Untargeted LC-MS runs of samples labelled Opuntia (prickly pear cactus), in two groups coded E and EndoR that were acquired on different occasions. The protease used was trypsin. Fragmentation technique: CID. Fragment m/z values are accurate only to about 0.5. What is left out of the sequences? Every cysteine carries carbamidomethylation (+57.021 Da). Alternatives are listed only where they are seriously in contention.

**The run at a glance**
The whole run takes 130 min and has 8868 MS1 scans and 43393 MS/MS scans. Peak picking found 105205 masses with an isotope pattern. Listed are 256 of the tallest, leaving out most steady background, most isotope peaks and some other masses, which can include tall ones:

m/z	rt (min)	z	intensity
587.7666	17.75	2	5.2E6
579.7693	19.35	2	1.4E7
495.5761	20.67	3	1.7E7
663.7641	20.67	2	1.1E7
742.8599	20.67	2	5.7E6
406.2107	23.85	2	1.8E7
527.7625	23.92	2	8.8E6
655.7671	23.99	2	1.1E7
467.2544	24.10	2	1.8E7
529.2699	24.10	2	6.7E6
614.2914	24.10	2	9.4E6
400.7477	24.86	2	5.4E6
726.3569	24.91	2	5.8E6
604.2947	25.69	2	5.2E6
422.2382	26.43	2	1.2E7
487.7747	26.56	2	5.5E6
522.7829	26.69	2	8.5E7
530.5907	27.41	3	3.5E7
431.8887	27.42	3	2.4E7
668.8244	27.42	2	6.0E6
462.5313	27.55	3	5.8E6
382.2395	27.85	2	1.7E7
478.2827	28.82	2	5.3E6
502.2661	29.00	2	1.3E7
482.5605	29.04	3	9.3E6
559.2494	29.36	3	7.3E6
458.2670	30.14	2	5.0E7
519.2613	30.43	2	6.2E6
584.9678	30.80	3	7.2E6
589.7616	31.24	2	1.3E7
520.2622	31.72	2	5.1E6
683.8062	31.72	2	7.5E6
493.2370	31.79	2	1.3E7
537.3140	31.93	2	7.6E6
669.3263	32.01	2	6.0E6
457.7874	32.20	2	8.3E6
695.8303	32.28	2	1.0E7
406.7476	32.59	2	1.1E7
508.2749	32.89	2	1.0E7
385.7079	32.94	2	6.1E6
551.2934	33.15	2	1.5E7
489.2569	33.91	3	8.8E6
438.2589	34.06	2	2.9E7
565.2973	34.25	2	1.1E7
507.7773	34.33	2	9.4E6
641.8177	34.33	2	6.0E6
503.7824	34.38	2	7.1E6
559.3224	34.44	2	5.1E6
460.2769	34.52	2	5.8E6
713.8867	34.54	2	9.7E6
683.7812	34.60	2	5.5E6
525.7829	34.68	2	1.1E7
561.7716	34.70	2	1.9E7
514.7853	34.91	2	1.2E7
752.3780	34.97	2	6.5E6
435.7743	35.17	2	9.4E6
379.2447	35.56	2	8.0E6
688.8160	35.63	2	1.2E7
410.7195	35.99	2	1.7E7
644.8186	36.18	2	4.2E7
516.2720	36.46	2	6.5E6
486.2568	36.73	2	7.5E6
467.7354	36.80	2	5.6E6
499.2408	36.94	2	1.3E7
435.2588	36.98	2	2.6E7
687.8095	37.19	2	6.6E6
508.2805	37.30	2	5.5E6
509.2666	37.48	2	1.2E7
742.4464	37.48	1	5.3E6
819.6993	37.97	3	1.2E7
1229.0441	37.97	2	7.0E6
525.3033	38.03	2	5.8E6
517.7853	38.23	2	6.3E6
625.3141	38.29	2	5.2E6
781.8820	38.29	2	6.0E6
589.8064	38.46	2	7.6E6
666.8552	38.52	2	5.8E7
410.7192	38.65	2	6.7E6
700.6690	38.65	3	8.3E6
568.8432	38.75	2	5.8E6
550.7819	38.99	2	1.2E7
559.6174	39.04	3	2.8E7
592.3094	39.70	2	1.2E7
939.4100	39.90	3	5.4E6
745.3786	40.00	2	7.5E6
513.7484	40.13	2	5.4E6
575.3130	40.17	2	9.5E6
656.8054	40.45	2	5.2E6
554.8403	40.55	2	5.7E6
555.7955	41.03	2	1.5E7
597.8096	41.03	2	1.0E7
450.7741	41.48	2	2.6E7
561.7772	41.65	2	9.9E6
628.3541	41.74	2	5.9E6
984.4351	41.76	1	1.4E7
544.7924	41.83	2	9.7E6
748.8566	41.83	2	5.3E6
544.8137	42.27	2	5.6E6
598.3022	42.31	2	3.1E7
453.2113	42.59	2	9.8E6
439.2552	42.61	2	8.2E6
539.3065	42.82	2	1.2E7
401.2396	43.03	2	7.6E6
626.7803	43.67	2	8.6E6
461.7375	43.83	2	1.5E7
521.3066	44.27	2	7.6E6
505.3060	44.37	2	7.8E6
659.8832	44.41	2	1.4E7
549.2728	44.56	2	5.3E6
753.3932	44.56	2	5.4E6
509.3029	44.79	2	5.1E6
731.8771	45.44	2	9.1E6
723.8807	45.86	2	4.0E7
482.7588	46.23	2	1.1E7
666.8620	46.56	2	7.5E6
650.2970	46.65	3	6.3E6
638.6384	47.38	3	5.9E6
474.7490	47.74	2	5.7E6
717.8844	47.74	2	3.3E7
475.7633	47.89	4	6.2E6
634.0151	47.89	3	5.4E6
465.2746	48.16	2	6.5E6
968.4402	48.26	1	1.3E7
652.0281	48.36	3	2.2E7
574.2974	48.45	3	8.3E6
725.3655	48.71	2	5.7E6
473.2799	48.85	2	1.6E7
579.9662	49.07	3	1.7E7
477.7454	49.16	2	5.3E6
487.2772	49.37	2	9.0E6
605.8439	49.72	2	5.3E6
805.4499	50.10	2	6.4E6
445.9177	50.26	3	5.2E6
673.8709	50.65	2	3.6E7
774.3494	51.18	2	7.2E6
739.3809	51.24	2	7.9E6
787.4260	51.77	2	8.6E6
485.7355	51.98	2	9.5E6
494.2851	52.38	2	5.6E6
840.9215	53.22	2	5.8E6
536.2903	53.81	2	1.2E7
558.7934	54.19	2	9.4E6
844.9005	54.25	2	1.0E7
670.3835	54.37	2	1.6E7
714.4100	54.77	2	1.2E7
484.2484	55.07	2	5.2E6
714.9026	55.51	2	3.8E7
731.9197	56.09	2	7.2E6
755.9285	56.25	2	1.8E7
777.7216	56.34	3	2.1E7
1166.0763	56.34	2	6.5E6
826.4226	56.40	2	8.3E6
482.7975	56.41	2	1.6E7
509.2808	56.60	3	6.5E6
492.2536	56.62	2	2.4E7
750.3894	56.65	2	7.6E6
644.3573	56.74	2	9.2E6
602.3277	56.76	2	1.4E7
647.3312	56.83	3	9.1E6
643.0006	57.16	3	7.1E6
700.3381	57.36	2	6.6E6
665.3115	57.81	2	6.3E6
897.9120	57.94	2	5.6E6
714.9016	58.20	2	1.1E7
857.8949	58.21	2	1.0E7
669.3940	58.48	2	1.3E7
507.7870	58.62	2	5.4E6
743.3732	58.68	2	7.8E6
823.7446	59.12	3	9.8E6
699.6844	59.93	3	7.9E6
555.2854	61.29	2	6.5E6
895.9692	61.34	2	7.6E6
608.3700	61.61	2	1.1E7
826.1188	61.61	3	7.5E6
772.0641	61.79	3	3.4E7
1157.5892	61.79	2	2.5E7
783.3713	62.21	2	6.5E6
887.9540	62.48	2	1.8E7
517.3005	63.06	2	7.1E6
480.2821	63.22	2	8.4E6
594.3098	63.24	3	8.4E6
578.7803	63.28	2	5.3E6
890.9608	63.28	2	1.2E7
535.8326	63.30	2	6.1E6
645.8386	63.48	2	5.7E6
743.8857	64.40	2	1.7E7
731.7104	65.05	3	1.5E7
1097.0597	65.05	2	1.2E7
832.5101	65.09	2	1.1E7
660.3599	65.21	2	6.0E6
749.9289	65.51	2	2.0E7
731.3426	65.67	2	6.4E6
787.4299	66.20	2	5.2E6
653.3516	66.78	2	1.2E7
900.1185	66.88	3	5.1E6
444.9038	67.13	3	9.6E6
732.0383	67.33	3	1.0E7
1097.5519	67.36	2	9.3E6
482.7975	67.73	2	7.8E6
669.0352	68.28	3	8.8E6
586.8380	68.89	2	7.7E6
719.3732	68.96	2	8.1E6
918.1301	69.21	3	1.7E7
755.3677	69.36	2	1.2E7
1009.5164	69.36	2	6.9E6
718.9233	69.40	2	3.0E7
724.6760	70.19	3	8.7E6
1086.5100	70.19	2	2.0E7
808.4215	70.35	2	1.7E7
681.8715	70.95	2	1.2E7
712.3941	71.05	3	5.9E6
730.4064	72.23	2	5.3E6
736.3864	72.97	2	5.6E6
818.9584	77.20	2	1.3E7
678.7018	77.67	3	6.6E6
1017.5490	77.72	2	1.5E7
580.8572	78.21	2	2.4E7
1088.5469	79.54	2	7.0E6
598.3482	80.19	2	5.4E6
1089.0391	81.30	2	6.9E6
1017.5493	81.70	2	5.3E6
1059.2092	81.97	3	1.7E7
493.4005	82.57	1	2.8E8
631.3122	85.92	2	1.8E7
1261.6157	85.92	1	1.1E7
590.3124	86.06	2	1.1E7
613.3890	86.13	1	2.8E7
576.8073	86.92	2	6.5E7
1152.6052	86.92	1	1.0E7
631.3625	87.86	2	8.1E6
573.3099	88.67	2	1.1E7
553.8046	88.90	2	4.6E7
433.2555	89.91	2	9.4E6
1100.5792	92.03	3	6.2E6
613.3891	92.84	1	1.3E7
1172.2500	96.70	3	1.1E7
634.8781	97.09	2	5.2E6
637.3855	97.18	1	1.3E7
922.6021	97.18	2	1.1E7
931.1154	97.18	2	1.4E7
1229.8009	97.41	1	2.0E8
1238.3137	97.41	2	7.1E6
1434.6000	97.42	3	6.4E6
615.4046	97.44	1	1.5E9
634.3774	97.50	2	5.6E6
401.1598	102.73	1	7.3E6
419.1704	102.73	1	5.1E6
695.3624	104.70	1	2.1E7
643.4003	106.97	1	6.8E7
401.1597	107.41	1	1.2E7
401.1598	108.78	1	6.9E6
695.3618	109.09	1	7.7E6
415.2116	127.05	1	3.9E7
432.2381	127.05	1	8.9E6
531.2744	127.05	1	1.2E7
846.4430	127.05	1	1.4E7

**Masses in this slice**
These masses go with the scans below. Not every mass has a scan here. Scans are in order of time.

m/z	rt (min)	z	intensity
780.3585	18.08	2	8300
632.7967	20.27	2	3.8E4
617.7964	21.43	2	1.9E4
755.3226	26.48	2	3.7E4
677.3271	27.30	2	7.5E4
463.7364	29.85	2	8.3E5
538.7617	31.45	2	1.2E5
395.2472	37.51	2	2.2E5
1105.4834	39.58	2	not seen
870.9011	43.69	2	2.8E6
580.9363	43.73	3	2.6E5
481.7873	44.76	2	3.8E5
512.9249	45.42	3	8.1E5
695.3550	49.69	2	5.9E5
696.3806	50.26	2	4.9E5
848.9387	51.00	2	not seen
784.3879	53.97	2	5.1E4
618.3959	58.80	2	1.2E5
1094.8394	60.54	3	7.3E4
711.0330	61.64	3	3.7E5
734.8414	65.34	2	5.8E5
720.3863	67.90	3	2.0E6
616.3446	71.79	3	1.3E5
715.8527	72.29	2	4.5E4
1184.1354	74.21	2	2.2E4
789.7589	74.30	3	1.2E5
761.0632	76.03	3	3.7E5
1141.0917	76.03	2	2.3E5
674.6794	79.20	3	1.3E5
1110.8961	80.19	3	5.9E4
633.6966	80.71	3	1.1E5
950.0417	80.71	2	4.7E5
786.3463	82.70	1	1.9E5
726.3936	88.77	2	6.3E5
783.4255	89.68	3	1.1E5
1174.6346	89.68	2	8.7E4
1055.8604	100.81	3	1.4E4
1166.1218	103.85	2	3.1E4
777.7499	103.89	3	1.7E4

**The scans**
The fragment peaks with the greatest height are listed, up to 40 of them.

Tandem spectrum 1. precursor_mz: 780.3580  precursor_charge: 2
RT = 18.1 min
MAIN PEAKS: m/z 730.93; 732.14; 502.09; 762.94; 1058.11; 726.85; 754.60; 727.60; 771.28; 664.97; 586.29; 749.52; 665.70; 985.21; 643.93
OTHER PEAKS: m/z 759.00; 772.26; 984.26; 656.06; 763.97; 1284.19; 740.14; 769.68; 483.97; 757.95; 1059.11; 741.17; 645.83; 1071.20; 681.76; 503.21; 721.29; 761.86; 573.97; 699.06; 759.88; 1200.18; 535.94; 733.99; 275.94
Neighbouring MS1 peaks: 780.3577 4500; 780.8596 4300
Ranked matches:
1) TEEESPKDAAPEEK (confident)
Marked peaks: 275.94: y2, 502.09: y4, 643.93: y6, 759.00: y7, 984.26: y9, 1071.20: y10, 535.94: y10++, 1200.18: y11, 664.97: y12++, 1058.11: b10, 1284.19: b12, 771.28: precursor-H2O++, 503.21: y4 isotope, 759.88: y7 isotope, 1059.11: b10 isotope

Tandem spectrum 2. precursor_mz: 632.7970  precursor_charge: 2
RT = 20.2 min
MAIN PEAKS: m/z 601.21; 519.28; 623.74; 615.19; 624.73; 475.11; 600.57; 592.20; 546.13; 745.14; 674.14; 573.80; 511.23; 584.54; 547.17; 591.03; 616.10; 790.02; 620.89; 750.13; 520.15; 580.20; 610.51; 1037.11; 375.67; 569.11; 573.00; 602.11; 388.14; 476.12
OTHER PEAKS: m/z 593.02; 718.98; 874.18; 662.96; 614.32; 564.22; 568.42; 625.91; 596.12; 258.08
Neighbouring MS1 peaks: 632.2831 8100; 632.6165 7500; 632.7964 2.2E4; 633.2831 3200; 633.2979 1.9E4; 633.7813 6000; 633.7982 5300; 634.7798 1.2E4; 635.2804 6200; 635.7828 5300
Ranked matches: no reliable match

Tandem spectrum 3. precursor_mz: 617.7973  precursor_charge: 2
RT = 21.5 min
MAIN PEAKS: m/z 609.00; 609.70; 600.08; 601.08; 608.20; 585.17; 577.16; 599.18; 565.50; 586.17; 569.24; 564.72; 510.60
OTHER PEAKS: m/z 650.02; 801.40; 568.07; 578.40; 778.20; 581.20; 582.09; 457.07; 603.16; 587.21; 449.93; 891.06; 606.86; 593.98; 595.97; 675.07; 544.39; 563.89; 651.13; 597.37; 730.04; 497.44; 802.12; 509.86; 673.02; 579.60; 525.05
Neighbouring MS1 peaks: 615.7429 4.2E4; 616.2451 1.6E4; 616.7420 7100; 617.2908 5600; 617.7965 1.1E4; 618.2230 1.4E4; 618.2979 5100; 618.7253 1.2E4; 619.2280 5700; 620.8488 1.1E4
Ranked matches:
1) TNQLQEAM[+15.9949]QR (confident)
Marked peaks: 449.93: y3, 650.02: y5, 778.20: y6, 891.06: y7, 457.07: b4, 585.17: b5, 568.07: b5-NH3, 609.00: precursor-H2O++, 609.70: precursor-NH3++, 651.13: y5 isotope

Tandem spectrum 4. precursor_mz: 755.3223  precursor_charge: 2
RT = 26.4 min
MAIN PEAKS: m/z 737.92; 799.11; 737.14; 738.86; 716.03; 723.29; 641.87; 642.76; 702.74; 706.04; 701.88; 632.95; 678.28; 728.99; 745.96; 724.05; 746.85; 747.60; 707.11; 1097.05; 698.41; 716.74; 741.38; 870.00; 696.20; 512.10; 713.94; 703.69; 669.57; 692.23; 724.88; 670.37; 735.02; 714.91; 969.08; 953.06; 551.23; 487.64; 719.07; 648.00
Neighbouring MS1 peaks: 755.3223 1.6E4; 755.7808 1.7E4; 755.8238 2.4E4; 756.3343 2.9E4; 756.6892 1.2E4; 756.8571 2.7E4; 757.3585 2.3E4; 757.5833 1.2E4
Ranked matches:
1) LLGEGSDDGDGAM[+15.9949]EK (fairly confident)
Marked peaks: 551.23: y5, 723.29: y7, 953.06: y9

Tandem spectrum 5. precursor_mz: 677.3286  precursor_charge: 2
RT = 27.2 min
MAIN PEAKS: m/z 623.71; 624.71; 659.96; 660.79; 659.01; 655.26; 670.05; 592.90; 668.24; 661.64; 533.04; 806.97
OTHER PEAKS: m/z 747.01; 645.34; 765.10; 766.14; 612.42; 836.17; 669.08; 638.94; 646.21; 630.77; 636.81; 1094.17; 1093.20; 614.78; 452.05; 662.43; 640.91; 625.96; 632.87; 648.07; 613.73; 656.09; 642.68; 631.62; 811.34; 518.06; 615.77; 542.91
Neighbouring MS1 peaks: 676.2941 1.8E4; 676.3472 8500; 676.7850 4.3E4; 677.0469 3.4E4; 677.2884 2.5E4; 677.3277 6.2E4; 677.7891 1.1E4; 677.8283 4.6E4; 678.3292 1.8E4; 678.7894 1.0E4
Ranked matches:
1) LM[+15.9949]EQAGGQAFTGK (doubtful)
Marked peaks: 452.05: y4, 765.10: y8, 836.17: y9, 1093.20: y11, 518.06: b4, 668.24: precursor-H2O++

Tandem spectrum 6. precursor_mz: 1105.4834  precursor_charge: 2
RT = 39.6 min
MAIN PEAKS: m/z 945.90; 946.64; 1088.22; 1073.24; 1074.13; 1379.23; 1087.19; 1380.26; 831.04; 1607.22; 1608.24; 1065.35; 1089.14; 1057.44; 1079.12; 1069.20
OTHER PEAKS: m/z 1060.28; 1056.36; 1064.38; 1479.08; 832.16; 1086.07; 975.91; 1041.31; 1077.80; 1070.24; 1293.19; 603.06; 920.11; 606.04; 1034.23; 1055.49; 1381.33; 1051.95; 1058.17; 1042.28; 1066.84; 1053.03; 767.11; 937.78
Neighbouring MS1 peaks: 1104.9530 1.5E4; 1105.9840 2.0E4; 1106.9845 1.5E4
Ranked matches:
1) M[+15.9949]GDPSVEVSEENQDAAQM[+15.9949]LK (fairly confident)
Marked peaks: 606.04: y5, 920.11: y8, 1034.23: y9, 1379.23: y12, 945.90: y17++, 603.06: b6, 831.04: b8, 832.16: b8 isotope, 1380.26: y12 isotope

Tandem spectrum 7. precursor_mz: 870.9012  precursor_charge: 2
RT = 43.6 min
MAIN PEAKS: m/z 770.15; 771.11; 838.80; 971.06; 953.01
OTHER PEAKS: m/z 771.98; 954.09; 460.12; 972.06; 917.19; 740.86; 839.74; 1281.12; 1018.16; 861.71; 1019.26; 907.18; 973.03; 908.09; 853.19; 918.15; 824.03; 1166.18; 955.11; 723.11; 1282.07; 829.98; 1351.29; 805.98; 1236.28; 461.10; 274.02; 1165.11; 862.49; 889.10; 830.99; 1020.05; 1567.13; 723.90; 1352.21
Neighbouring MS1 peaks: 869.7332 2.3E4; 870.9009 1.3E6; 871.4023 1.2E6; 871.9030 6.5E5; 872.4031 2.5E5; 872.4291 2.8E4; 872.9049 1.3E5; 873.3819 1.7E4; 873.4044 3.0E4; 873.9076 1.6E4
Ranked matches:
1) LFEDAM[+15.9949]TM[+15.9949]PGGVGEVR (confident)
Marked peaks: 274.02: y2, 460.12: y4, 770.15: y8, 917.19: y9, 1018.16: y10, 1236.28: y12, 1351.29: y13, 740.86: y14++, 723.11: b6, 824.03: b7, 971.06: b8, 1281.12: b12, 805.98: b7-H2O, 953.01: b8-H2O, 861.71: precursor-H2O++, 461.10: y4 isotope, 771.11: y8 isotope, 918.15: y9 isotope, 954.09: b8-H2O isotope, 972.06: b8 isotope, 1282.07: b12 isotope, 1352.21: y13 isotope

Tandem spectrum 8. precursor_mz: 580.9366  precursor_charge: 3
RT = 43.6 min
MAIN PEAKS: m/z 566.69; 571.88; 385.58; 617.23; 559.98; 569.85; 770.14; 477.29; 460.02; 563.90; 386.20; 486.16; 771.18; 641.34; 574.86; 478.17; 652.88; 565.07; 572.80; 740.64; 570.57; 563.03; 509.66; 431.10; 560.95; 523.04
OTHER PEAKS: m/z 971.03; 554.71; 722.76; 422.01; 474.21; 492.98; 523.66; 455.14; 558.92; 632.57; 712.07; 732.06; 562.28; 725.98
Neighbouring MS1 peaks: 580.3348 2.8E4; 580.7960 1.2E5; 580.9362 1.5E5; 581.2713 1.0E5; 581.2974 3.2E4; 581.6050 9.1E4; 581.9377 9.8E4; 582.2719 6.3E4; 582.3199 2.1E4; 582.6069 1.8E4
Ranked matches:
1) LFEDAM[+15.9949]TM[+15.9949]PGGVGEVR (fairly confident)
Marked peaks: 385.58: y8++, 509.66: y10++, 486.16: b8++, 641.34: b12++, 477.29: b8-H2O++ or a4

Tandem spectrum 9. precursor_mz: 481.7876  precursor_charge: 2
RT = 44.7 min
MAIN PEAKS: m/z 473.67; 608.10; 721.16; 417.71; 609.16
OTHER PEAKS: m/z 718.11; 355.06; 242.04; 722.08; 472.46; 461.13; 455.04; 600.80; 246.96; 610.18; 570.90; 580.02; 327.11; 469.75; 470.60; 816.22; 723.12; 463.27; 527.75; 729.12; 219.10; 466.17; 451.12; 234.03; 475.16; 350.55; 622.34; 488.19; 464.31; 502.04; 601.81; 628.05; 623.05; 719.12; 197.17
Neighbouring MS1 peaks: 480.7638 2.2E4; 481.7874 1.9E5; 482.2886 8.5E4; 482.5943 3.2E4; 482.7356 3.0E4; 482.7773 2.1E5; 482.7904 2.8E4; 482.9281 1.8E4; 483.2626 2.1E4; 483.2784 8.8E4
Ranked matches:
1) AGIIFQVSK (confident)
Marked peaks: 234.03: y2, 461.13: y4, 608.10: y5, 721.16: y6, 417.71: y7++, 242.04: b3, 355.06: b4, 502.04: b5, 729.12: b7, 327.11: a4, 472.46: precursor-H2O++, 473.67: precursor-NH3++, 609.16: y5 isotope, 722.08: y6 isotope

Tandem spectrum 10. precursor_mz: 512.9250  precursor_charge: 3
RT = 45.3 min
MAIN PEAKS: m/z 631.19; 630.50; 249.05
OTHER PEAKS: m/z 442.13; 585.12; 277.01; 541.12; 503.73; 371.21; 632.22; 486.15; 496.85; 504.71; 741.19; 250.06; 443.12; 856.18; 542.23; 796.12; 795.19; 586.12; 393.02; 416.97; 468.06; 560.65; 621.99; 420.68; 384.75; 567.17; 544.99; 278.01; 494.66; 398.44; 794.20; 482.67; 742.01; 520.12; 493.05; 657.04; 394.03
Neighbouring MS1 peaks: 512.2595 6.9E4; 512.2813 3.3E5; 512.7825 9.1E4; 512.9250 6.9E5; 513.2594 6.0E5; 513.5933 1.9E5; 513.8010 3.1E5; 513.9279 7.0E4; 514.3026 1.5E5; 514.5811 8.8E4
Ranked matches:
1) YIGPEHVPVQFGGH (leaning)
Marked peaks: 416.97: y4, 741.19: y7, 371.21: y7++, 631.19: y12++, 277.01: b2, 796.12: b7, 496.85: b9++, 560.65: b10++, 249.05: a2, 742.01: y7 isotope

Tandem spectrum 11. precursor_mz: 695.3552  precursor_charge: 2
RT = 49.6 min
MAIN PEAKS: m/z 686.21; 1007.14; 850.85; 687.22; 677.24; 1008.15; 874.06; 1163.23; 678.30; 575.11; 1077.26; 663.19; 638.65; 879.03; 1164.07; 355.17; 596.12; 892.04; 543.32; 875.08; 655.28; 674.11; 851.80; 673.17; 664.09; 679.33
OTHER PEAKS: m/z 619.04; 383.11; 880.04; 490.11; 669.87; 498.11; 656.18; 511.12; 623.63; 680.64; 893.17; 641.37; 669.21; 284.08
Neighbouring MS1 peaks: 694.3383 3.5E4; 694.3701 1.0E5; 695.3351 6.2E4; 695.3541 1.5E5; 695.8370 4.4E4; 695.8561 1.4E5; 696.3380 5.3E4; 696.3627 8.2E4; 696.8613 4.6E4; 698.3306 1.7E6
Ranked matches:
1) LLGVDSWENTQK (confident)
Marked peaks: 490.11: y4, 619.04: y5, 892.04: y7, 1007.14: y8, 1163.23: y10, 638.65: y11++, 284.08: b3, 383.11: b4, 498.11: b5, 355.17: a4, 686.21: precursor-H2O++, 893.17: y7 isotope, 1008.15: y8 isotope, 1164.07: y10 isotope

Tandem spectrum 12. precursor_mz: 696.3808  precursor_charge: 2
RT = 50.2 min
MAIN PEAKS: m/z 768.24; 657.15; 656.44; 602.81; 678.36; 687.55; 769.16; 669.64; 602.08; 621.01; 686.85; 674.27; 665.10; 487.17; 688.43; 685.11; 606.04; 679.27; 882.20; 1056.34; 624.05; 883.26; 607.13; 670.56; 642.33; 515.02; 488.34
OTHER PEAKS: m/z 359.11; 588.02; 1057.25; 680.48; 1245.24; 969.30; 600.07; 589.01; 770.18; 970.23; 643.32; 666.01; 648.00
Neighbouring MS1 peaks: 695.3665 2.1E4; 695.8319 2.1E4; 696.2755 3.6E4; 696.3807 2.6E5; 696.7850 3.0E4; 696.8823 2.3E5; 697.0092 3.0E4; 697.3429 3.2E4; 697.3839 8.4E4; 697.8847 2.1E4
Ranked matches:
1) STFSSNPALQIVK (confident)
Marked peaks: 359.11: y3, 487.17: y4, 600.07: y5, 768.24: y7, 882.20: y8, 969.30: y9, 1056.34: y10, 602.08: y11++, 624.05: b6, 1245.24: b12, 606.04: b6-H2O, 687.55: precursor-H2O++, 769.16: y7 isotope, 1057.25: y10 isotope

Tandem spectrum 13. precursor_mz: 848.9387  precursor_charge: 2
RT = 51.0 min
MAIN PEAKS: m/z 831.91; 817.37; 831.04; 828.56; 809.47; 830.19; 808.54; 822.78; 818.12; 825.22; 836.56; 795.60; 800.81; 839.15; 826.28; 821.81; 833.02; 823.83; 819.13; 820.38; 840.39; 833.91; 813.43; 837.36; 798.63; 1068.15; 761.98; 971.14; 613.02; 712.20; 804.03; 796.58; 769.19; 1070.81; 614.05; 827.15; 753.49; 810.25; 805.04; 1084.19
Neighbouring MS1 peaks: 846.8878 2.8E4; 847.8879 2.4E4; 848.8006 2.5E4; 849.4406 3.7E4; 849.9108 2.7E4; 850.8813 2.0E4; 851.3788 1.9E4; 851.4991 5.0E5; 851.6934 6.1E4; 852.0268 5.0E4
Ranked matches:
1) SADLGVESIVIGM[+15.9949]PHR (tentative)
Marked peaks: no ion series assigned

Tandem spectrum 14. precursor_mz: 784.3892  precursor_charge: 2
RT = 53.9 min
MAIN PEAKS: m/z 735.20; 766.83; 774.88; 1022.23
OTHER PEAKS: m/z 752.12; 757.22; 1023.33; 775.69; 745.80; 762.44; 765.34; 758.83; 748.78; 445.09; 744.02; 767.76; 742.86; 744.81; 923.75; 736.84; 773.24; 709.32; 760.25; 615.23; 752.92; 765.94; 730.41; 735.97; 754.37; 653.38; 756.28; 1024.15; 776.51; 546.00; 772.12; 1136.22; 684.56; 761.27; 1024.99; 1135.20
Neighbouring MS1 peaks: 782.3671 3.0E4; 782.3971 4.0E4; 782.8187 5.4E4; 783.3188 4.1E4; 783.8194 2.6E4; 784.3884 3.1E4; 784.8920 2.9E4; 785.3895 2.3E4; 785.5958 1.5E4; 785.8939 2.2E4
Ranked matches:
1) M[+15.9949]VDAIDEYAVGQLK (tentative)
Marked peaks: 445.09: y4, 615.23: y6, 1022.23: y9, 546.00: b5, 772.12: b7-H2O, 1023.33: y9 isotope

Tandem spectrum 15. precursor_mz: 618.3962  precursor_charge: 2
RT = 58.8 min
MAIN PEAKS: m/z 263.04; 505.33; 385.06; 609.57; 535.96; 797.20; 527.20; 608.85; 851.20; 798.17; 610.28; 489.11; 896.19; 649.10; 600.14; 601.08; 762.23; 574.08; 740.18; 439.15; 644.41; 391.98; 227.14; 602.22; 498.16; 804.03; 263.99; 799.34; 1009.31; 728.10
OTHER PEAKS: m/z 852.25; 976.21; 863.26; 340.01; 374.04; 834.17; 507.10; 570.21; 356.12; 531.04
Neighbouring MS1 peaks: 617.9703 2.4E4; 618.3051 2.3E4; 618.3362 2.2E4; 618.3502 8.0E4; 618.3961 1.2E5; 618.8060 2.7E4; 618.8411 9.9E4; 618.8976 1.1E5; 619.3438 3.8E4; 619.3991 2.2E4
Ranked matches:
1) IIIVGNQLPIR (confident)
Marked peaks: 385.06: y3, 498.16: y4, 740.18: y6, 797.20: y7, 896.19: y8, 1009.31: y9, 505.33: y9++, 227.14: b2, 340.01: b3, 439.15: b4, 610.28: b6, 851.20: b8, 609.57: precursor-H2O++, 852.25: b8 isotope

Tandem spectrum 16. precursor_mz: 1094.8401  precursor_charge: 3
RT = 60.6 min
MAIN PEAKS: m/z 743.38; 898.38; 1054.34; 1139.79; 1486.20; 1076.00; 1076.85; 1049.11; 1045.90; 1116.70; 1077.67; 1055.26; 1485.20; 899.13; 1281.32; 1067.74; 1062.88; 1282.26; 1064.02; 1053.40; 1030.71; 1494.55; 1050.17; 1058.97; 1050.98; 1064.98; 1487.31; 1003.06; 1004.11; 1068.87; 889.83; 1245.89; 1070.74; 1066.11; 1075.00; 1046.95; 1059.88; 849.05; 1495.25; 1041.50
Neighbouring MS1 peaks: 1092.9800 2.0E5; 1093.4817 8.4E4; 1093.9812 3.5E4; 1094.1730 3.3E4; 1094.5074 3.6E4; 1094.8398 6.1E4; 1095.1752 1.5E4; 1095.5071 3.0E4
Ranked matches:
1) RLDDAYSDIPAFM[+15.9949]NAVPEKQPDAPDDVTSS via the M+2 peak (fairly confident)
2) RLDDAYSDIP[+15.9949]AFMNAVPEKQPDAPDDVTSS via the M+2 peak (doubtful)
Marked peaks under the best match: 1116.70: y21++, 849.05: b15++, 898.38: b16++, 1076.00: b19++, 1139.79: b20++, 1245.89: b22++, 1281.32: b23++, 1494.55: b27++, 889.83: b16-H2O++ or b16-NH3++

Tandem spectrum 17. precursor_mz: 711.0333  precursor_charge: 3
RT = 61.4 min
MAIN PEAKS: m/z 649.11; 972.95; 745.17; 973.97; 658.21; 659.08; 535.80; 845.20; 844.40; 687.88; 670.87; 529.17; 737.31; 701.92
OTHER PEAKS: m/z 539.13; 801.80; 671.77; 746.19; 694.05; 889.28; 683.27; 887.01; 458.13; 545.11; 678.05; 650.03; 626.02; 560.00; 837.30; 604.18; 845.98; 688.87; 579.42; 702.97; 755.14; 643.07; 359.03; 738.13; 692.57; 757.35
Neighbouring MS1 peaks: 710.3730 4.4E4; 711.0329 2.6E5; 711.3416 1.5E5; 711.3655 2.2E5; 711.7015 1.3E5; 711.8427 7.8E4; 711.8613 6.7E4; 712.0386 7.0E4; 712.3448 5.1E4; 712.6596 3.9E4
Ranked matches:
1) VSPNYHLYSPSEVEAVIAR (fairly confident)
Marked peaks: 359.03: y3, 458.13: y4, 529.17: y5, 658.21: y6, 757.35: y7, 535.80: y10++, 579.42: y11++, 972.95: y17++, 649.11: y17+++, 687.88: b12++, 737.31: b13++, 801.80: b14++, 837.30: b15++, 887.01: b16++

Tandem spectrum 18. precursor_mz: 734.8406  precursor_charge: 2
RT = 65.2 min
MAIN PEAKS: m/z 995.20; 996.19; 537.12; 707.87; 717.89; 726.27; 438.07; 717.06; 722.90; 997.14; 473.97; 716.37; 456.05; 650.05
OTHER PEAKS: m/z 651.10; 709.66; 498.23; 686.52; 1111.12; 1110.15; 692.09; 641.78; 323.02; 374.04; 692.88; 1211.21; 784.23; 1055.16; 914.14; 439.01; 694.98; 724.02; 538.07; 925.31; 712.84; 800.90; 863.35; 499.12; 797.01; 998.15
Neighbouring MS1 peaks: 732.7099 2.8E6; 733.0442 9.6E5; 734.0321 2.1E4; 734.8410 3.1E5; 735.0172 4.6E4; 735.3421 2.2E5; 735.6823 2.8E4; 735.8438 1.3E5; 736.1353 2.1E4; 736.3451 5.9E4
Ranked matches:
1) EGATDPTFLYFAH (confident)
Marked peaks: 374.04: y3, 537.12: y4, 650.05: y5, 797.01: y6, 995.20: y8, 498.23: y8++, 1110.15: y9, 1211.21: y10, 641.78: y11++, 473.97: b5, 456.05: b5-H2O, 914.14: b9-H2O, 538.07: y4 isotope

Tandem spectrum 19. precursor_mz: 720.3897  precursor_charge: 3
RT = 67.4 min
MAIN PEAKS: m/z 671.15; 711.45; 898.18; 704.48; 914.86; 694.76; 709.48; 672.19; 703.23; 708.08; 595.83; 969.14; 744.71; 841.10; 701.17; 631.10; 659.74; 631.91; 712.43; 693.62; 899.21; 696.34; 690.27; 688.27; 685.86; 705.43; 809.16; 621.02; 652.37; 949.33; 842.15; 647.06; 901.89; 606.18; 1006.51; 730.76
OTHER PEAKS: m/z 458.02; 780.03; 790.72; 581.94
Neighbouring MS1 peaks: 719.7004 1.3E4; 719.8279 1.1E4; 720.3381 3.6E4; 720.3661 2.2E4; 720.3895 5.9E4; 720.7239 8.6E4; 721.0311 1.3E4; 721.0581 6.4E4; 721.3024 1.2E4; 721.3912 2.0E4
Ranked matches:
1) LKPIGDAGPVIEAGGIFDYAR (fairly confident)
Marked peaks: 671.15: y5, 841.10: y7, 898.18: y8, 969.14: y9, 704.48: y13++, 595.83: b12++, 631.10: b13++, 659.74: b14++, 688.27: b15++, 744.71: b16++, 901.89: y18-H2O++, 606.18: y11++ or b6-H2O, 672.19: y5 isotope, 842.15: y7 isotope, 899.21: y8 isotope

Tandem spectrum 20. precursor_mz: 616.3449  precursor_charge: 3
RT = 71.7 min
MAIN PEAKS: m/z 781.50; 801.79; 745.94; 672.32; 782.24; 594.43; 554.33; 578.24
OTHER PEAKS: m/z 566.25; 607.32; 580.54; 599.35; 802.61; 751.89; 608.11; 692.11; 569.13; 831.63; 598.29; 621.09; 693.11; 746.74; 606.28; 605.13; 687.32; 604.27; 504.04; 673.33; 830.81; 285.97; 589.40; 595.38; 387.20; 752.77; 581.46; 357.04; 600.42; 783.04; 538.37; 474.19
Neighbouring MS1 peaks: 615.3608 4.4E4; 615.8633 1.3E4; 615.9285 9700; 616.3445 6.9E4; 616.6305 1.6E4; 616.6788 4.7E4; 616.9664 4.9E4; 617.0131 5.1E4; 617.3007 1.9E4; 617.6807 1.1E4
Ranked matches: none found

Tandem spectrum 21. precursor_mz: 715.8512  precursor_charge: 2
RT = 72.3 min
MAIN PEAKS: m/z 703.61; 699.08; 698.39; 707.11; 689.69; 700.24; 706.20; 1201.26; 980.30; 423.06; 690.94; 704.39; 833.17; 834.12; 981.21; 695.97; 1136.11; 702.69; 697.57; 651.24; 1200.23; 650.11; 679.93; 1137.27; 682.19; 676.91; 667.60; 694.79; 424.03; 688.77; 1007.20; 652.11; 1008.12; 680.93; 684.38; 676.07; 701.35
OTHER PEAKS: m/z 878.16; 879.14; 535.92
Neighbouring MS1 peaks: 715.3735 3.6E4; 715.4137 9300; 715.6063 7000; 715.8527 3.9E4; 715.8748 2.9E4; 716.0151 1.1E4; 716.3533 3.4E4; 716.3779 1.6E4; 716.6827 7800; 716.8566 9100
Ranked matches:
1) FFEEDLNIFTR (confident)
Marked peaks: 423.06: y3, 650.11: y5, 1007.20: y8, 1136.11: y9, 535.92: y4 or b4-NH3, 878.16: y7 or b7-NH3

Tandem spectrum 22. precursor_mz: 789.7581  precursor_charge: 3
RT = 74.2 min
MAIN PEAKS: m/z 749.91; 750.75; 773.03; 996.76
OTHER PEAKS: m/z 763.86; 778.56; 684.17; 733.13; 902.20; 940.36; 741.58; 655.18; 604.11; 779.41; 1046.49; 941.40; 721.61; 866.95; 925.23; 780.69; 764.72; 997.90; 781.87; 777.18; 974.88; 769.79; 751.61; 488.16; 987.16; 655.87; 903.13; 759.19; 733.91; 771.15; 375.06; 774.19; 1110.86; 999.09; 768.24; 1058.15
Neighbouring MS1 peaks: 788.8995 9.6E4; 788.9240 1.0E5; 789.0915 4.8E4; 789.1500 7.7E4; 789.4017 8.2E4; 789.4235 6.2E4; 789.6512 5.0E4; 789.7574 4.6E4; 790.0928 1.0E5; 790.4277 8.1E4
Ranked matches:
1) ALVSPACLIAQNAGVEGEVIVEK (fairly confident)
Marked peaks: 375.06: y3, 488.16: y4, 773.03: y7, 902.20: y8, 1058.15: y10, 721.61: y14++, 778.56: y15++, 925.23: b9, 655.18: b13++, 684.17: b14++, 733.13: b15++, 940.36: b19++, 996.76: b20++, 1046.49: b21++, 1110.86: b22++, 774.19: y7 isotope, 903.13: y8 isotope

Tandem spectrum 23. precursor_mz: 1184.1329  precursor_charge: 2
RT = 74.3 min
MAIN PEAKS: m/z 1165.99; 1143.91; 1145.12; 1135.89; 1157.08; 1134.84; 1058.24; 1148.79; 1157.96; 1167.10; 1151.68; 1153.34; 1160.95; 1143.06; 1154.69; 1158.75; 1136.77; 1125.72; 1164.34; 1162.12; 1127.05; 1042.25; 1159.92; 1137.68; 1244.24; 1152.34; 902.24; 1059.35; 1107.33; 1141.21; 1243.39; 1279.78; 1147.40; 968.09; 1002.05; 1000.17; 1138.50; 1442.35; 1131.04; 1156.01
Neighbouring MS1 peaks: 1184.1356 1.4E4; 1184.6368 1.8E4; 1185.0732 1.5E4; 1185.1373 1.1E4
Ranked matches:
1) ALVSPACLIAQNAGVEGEVIVEK (fairly confident)
Marked peaks: 902.24: y8, 1148.79: y22++

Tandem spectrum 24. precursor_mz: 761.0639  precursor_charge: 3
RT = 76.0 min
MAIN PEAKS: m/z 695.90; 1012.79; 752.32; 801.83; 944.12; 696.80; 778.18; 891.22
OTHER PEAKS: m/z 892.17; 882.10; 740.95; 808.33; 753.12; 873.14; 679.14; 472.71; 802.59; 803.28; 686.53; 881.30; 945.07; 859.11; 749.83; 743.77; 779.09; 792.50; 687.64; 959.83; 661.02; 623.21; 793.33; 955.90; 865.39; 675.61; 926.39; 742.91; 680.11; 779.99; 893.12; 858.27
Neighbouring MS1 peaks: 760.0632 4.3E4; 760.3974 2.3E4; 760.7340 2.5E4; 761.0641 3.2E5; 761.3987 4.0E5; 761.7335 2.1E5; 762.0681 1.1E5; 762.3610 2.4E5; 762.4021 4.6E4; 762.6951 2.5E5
Ranked matches:
1) SSYDLIVLPGGLGGAQTFAASEK (fairly confident)
Marked peaks: 881.30: y8, 695.90: y15++, 752.32: y16++, 801.83: y17++, 858.27: y18++, 679.14: b6, 778.18: b7, 891.22: b8, 959.83: b20++, 680.11: b6 isotope, 779.09: b7 isotope

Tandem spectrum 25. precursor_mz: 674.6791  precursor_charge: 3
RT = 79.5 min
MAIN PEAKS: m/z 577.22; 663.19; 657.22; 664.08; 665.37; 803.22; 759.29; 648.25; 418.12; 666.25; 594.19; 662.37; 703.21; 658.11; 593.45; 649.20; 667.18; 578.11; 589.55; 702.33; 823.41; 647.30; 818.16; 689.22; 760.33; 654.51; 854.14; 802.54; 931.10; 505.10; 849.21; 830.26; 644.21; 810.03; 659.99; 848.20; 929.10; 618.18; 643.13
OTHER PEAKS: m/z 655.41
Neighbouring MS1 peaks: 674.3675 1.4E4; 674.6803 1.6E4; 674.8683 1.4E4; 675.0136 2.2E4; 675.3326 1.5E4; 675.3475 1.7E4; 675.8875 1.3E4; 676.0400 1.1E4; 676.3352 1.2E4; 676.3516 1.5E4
Ranked matches:
1) HGSDM[+15.9949]FLLSTVEALSGTIK (fairly confident)
Marked peaks: 418.12: y4, 505.10: y5, 618.18: y6, 689.22: y7, 818.16: y8, 703.21: b13++, 759.29: b14++, 803.22: b15++

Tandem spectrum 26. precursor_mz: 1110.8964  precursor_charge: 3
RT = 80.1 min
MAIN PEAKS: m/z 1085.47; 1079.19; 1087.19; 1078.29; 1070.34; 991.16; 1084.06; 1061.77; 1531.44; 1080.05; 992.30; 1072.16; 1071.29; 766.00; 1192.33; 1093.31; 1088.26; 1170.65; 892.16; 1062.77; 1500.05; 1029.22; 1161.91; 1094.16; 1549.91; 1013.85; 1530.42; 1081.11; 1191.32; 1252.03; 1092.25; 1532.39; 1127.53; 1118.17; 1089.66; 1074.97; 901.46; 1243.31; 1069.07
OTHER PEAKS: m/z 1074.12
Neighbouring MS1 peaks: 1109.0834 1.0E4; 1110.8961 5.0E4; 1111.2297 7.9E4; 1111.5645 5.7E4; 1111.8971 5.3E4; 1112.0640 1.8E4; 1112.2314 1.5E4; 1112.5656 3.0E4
Ranked matches:
1) VQAHAASAVLNFSENCTPEILSPYLDGIVSK (fairly confident)
Marked peaks: 991.16: y9, 1078.29: y10, 1530.42: y14, 1013.85: b19++, 1070.34: b20++, 1127.53: b21++, 1170.65: b22++, 1500.05: b28++, 1191.32: y11 or b12-H2O, 1192.33: y21++ or b12-NH3, 992.30: y9 isotope

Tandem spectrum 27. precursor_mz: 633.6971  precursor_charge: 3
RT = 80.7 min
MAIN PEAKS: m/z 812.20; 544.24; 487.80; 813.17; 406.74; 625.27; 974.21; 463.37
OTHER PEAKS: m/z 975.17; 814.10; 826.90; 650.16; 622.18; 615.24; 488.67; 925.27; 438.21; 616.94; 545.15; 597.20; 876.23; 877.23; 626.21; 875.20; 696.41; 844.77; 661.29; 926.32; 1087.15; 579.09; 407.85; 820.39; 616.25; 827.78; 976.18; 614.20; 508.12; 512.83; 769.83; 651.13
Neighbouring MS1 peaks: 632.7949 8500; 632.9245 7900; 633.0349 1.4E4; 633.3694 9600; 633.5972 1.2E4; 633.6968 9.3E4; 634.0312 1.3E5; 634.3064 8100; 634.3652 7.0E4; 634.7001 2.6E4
Ranked matches:
1) VFNFAAGPAVLPENVLLK (confident)
Marked peaks: 812.20: y7, 406.74: y7++, 925.27: y8, 463.37: y8++, 512.83: y9++, 597.20: y11++, 625.27: y12++, 661.29: y13++, 696.41: y14++, 769.83: y15++, 826.90: y16++, 508.12: b4, 579.09: b5, 650.16: b6, 875.20: b9, 438.21: b9++, 974.21: b10, 487.80: b10++, 1087.15: b11, 544.24: b11++, 820.39: b16++, 622.18: a6, 651.13: b6 isotope, 813.17: y7 isotope, 926.32: y8 isotope

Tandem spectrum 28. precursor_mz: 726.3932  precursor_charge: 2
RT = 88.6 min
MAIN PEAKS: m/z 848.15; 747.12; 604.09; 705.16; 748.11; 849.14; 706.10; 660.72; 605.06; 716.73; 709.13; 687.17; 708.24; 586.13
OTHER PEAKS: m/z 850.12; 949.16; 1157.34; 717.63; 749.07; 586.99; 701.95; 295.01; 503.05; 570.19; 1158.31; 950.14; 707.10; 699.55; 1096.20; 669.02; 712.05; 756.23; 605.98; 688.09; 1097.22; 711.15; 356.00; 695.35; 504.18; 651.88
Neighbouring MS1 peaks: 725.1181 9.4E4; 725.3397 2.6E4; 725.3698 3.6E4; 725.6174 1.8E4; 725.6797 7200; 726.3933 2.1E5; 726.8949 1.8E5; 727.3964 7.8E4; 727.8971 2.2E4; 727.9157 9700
Ranked matches:
1) ELLFTTPGGLQYL (leaning)
Marked peaks: 295.01: y2, 747.12: y7, 848.15: y8, 949.16: y9, 1096.20: y10, 356.00: b3, 503.05: b4, 604.09: b5, 705.16: b6, 1157.34: b11, 586.13: b5-H2O, 687.17: b6-H2O, 586.99: b5-H2O isotope, 605.06: b5 isotope, 688.09: b6-H2O isotope, 706.10: b6 isotope, 748.11: y7 isotope, 849.14: y8 isotope, 950.14: y9 isotope, 1097.22: y10 isotope, 1158.31: b11 isotope

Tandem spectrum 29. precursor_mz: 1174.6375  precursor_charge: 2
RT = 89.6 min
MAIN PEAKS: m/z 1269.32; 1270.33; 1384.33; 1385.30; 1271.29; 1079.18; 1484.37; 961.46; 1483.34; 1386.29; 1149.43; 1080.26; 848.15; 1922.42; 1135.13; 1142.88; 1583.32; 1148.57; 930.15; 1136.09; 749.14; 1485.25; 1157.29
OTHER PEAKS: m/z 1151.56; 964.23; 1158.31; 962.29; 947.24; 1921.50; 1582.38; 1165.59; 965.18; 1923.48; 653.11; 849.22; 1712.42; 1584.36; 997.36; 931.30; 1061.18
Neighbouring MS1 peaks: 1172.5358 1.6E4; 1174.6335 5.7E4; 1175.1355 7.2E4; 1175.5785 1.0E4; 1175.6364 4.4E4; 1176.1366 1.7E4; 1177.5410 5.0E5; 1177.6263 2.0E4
Ranked matches:
1) QLNAPLEVVDPEIADIIELEK (fairly confident)
Marked peaks: 930.15: y8, 1269.32: y11, 1384.33: y12, 1483.34: y13, 1582.38: y14, 961.46: y17++, 964.23: b9, 1079.18: b10, 749.14: b7-NH3, 848.15: b8-NH3, 947.24: b9-NH3, 1061.18: b10-H2O, 1165.59: precursor-H2O++, 849.22: b8-NH3 isotope, 931.30: y8 isotope, 1080.26: b10 isotope, 1270.33: y11 isotope, 1385.30: y12 isotope, 1484.37: y13 isotope

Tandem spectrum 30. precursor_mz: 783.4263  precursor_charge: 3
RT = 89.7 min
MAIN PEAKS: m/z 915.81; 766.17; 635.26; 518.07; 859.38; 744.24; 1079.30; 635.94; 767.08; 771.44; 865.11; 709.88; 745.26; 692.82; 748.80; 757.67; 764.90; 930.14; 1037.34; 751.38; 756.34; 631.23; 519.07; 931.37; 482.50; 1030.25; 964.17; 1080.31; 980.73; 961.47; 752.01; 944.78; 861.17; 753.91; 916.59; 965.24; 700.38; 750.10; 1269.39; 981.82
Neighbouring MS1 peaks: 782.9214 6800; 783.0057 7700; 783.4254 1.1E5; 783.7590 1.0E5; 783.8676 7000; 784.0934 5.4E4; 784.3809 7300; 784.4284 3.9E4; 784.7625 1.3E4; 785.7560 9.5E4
Same neutral mass as scan 29, at another charge and at about the same time. Shared peaks include that scan's b9, b10, y8, y11 and y17++.
Ranked matches:
1) QLNAPLEVVDPEIADIIELEK (confident)
Marked peaks: 518.07: y4, 631.23: y5, 744.24: y6, 930.14: y8, 1269.39: y11, 635.26: y11++, 692.82: y12++, 961.47: y17++, 766.17: b7, 865.11: b8, 964.17: b9, 1079.30: b10, 709.88: b13++, 915.81: b17++, 980.73: b18++, 1037.34: b19++, 859.38: y7 or b16++, 519.07: y4 isotope, 767.08: b7 isotope, 965.24: b9 isotope, 1080.31: b10 isotope

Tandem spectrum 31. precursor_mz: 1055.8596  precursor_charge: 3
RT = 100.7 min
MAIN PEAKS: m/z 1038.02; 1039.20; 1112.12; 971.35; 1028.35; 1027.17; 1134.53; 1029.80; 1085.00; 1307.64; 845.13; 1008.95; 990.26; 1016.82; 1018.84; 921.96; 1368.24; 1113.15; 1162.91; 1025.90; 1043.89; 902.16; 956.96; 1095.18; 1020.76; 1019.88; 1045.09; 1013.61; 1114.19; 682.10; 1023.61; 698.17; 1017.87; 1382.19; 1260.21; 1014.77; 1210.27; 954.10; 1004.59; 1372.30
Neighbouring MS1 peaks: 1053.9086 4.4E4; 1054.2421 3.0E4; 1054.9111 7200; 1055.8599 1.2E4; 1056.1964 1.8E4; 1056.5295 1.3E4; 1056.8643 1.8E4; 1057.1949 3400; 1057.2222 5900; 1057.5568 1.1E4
Ranked matches:
1) VAAATGGTVQTSVNNIIDEVLGTCELFEEK (tentative)
2) VAAATGGTVQTSVNNIIDEVLGTCEIFEEK (doubtful)
Marked peaks under the best match: 921.96: b19++, 971.35: b20++, 1307.64: b26++, 1260.21: y22-H2O++, 1372.30: b27-H2O++

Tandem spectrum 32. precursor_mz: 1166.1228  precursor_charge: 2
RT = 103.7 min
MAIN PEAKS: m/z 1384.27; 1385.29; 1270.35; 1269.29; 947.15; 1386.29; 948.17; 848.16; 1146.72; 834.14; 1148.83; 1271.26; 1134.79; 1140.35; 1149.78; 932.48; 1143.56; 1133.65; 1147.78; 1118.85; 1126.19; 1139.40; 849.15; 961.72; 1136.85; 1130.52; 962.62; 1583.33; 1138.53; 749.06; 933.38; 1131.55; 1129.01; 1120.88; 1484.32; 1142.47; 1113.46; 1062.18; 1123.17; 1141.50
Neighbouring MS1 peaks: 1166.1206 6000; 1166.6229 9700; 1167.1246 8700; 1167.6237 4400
Relative to scan 30, the neutral mass is about 17.03 Da lighter. The peaks in common include scan 30's y11 and y17++. Shifted by that mass: that scan's b7 to 749.06, b8 to 848.16, b9 to 947.15, b10 to 1062.18.
Ranked matches:
1) [-17.0265]-QLNAPLEVVDPEIADIIELEK (fairly confident)
Marked peaks: 1269.29: y11, 1384.27: y12, 961.72: y17++, 749.06: b7, 848.16: b8, 947.15: b9, 1062.18: b10, 1270.35: b12-H2O, 849.15: b8 isotope, 948.17: b9 isotope, 1271.26: b12-H2O isotope, 1385.29: y12 isotope

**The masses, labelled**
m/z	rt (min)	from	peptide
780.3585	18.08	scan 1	TEEESPKDAAPEEK
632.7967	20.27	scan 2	not assigned
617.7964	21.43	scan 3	TNQLQEAM[+15.9949]QR
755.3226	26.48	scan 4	LLGEGSDDGDGAM[+15.9949]EK
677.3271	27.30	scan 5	LM[+15.9949]EQAGGQAFTGK (only a guess)
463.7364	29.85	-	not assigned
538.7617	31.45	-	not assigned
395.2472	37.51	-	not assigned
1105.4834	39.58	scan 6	M[+15.9949]GDPSVEVSEENQDAAQM[+15.9949]LK
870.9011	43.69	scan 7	LFEDAM[+15.9949]TM[+15.9949]PGGVGEVR
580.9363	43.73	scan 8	LFEDAM[+15.9949]TM[+15.9949]PGGVGEVR
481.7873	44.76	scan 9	AGIIFQVSK
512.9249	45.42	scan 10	YIGPEHVPVQFGGH (uncertain)
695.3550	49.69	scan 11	LLGVDSWENTQK
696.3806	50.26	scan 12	STFSSNPALQIVK
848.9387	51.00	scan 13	SADLGVESIVIGM[+15.9949]PHR (uncertain)
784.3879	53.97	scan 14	M[+15.9949]VDAIDEYAVGQLK (uncertain)
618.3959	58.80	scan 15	IIIVGNQLPIR
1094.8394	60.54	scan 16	RLDDAYSDIPAFM[+15.9949]NAVPEKQPDAPDDVTSS via the M+2 peak (site uncertain)
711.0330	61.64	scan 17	VSPNYHLYSPSEVEAVIAR
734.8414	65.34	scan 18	EGATDPTFLYFAH
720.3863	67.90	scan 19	LKPIGDAGPVIEAGGIFDYAR
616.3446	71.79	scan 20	not assigned
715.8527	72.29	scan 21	FFEEDLNIFTR
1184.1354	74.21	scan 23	ALVSPACLIAQNAGVEGEVIVEK
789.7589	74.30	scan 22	ALVSPACLIAQNAGVEGEVIVEK
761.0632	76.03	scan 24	SSYDLIVLPGGLGGAQTFAASEK
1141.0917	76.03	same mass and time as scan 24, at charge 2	SSYDLIVLPGGLGGAQTFAASEK
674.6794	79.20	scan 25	HGSDM[+15.9949]FLLSTVEALSGTIK
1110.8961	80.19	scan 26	VQAHAASAVLNFSENCTPEILSPYLDGIVSK
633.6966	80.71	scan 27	VFNFAAGPAVLPENVLLK
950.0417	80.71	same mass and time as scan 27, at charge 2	VFNFAAGPAVLPENVLLK
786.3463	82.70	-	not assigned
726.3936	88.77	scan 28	ELLFTTPGGLQYL (uncertain)
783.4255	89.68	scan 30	QLNAPLEVVDPEIADIIELEK
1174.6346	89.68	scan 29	QLNAPLEVVDPEIADIIELEK
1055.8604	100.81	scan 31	VAAATGGTVQTSVNNIIDEVLGTCELFEEK (only a guess)
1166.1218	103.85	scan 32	[-17.0265]-QLNAPLEVVDPEIADIIELEK
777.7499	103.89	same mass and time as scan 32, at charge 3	[-17.0265]-QLNAPLEVVDPEIADIIELEK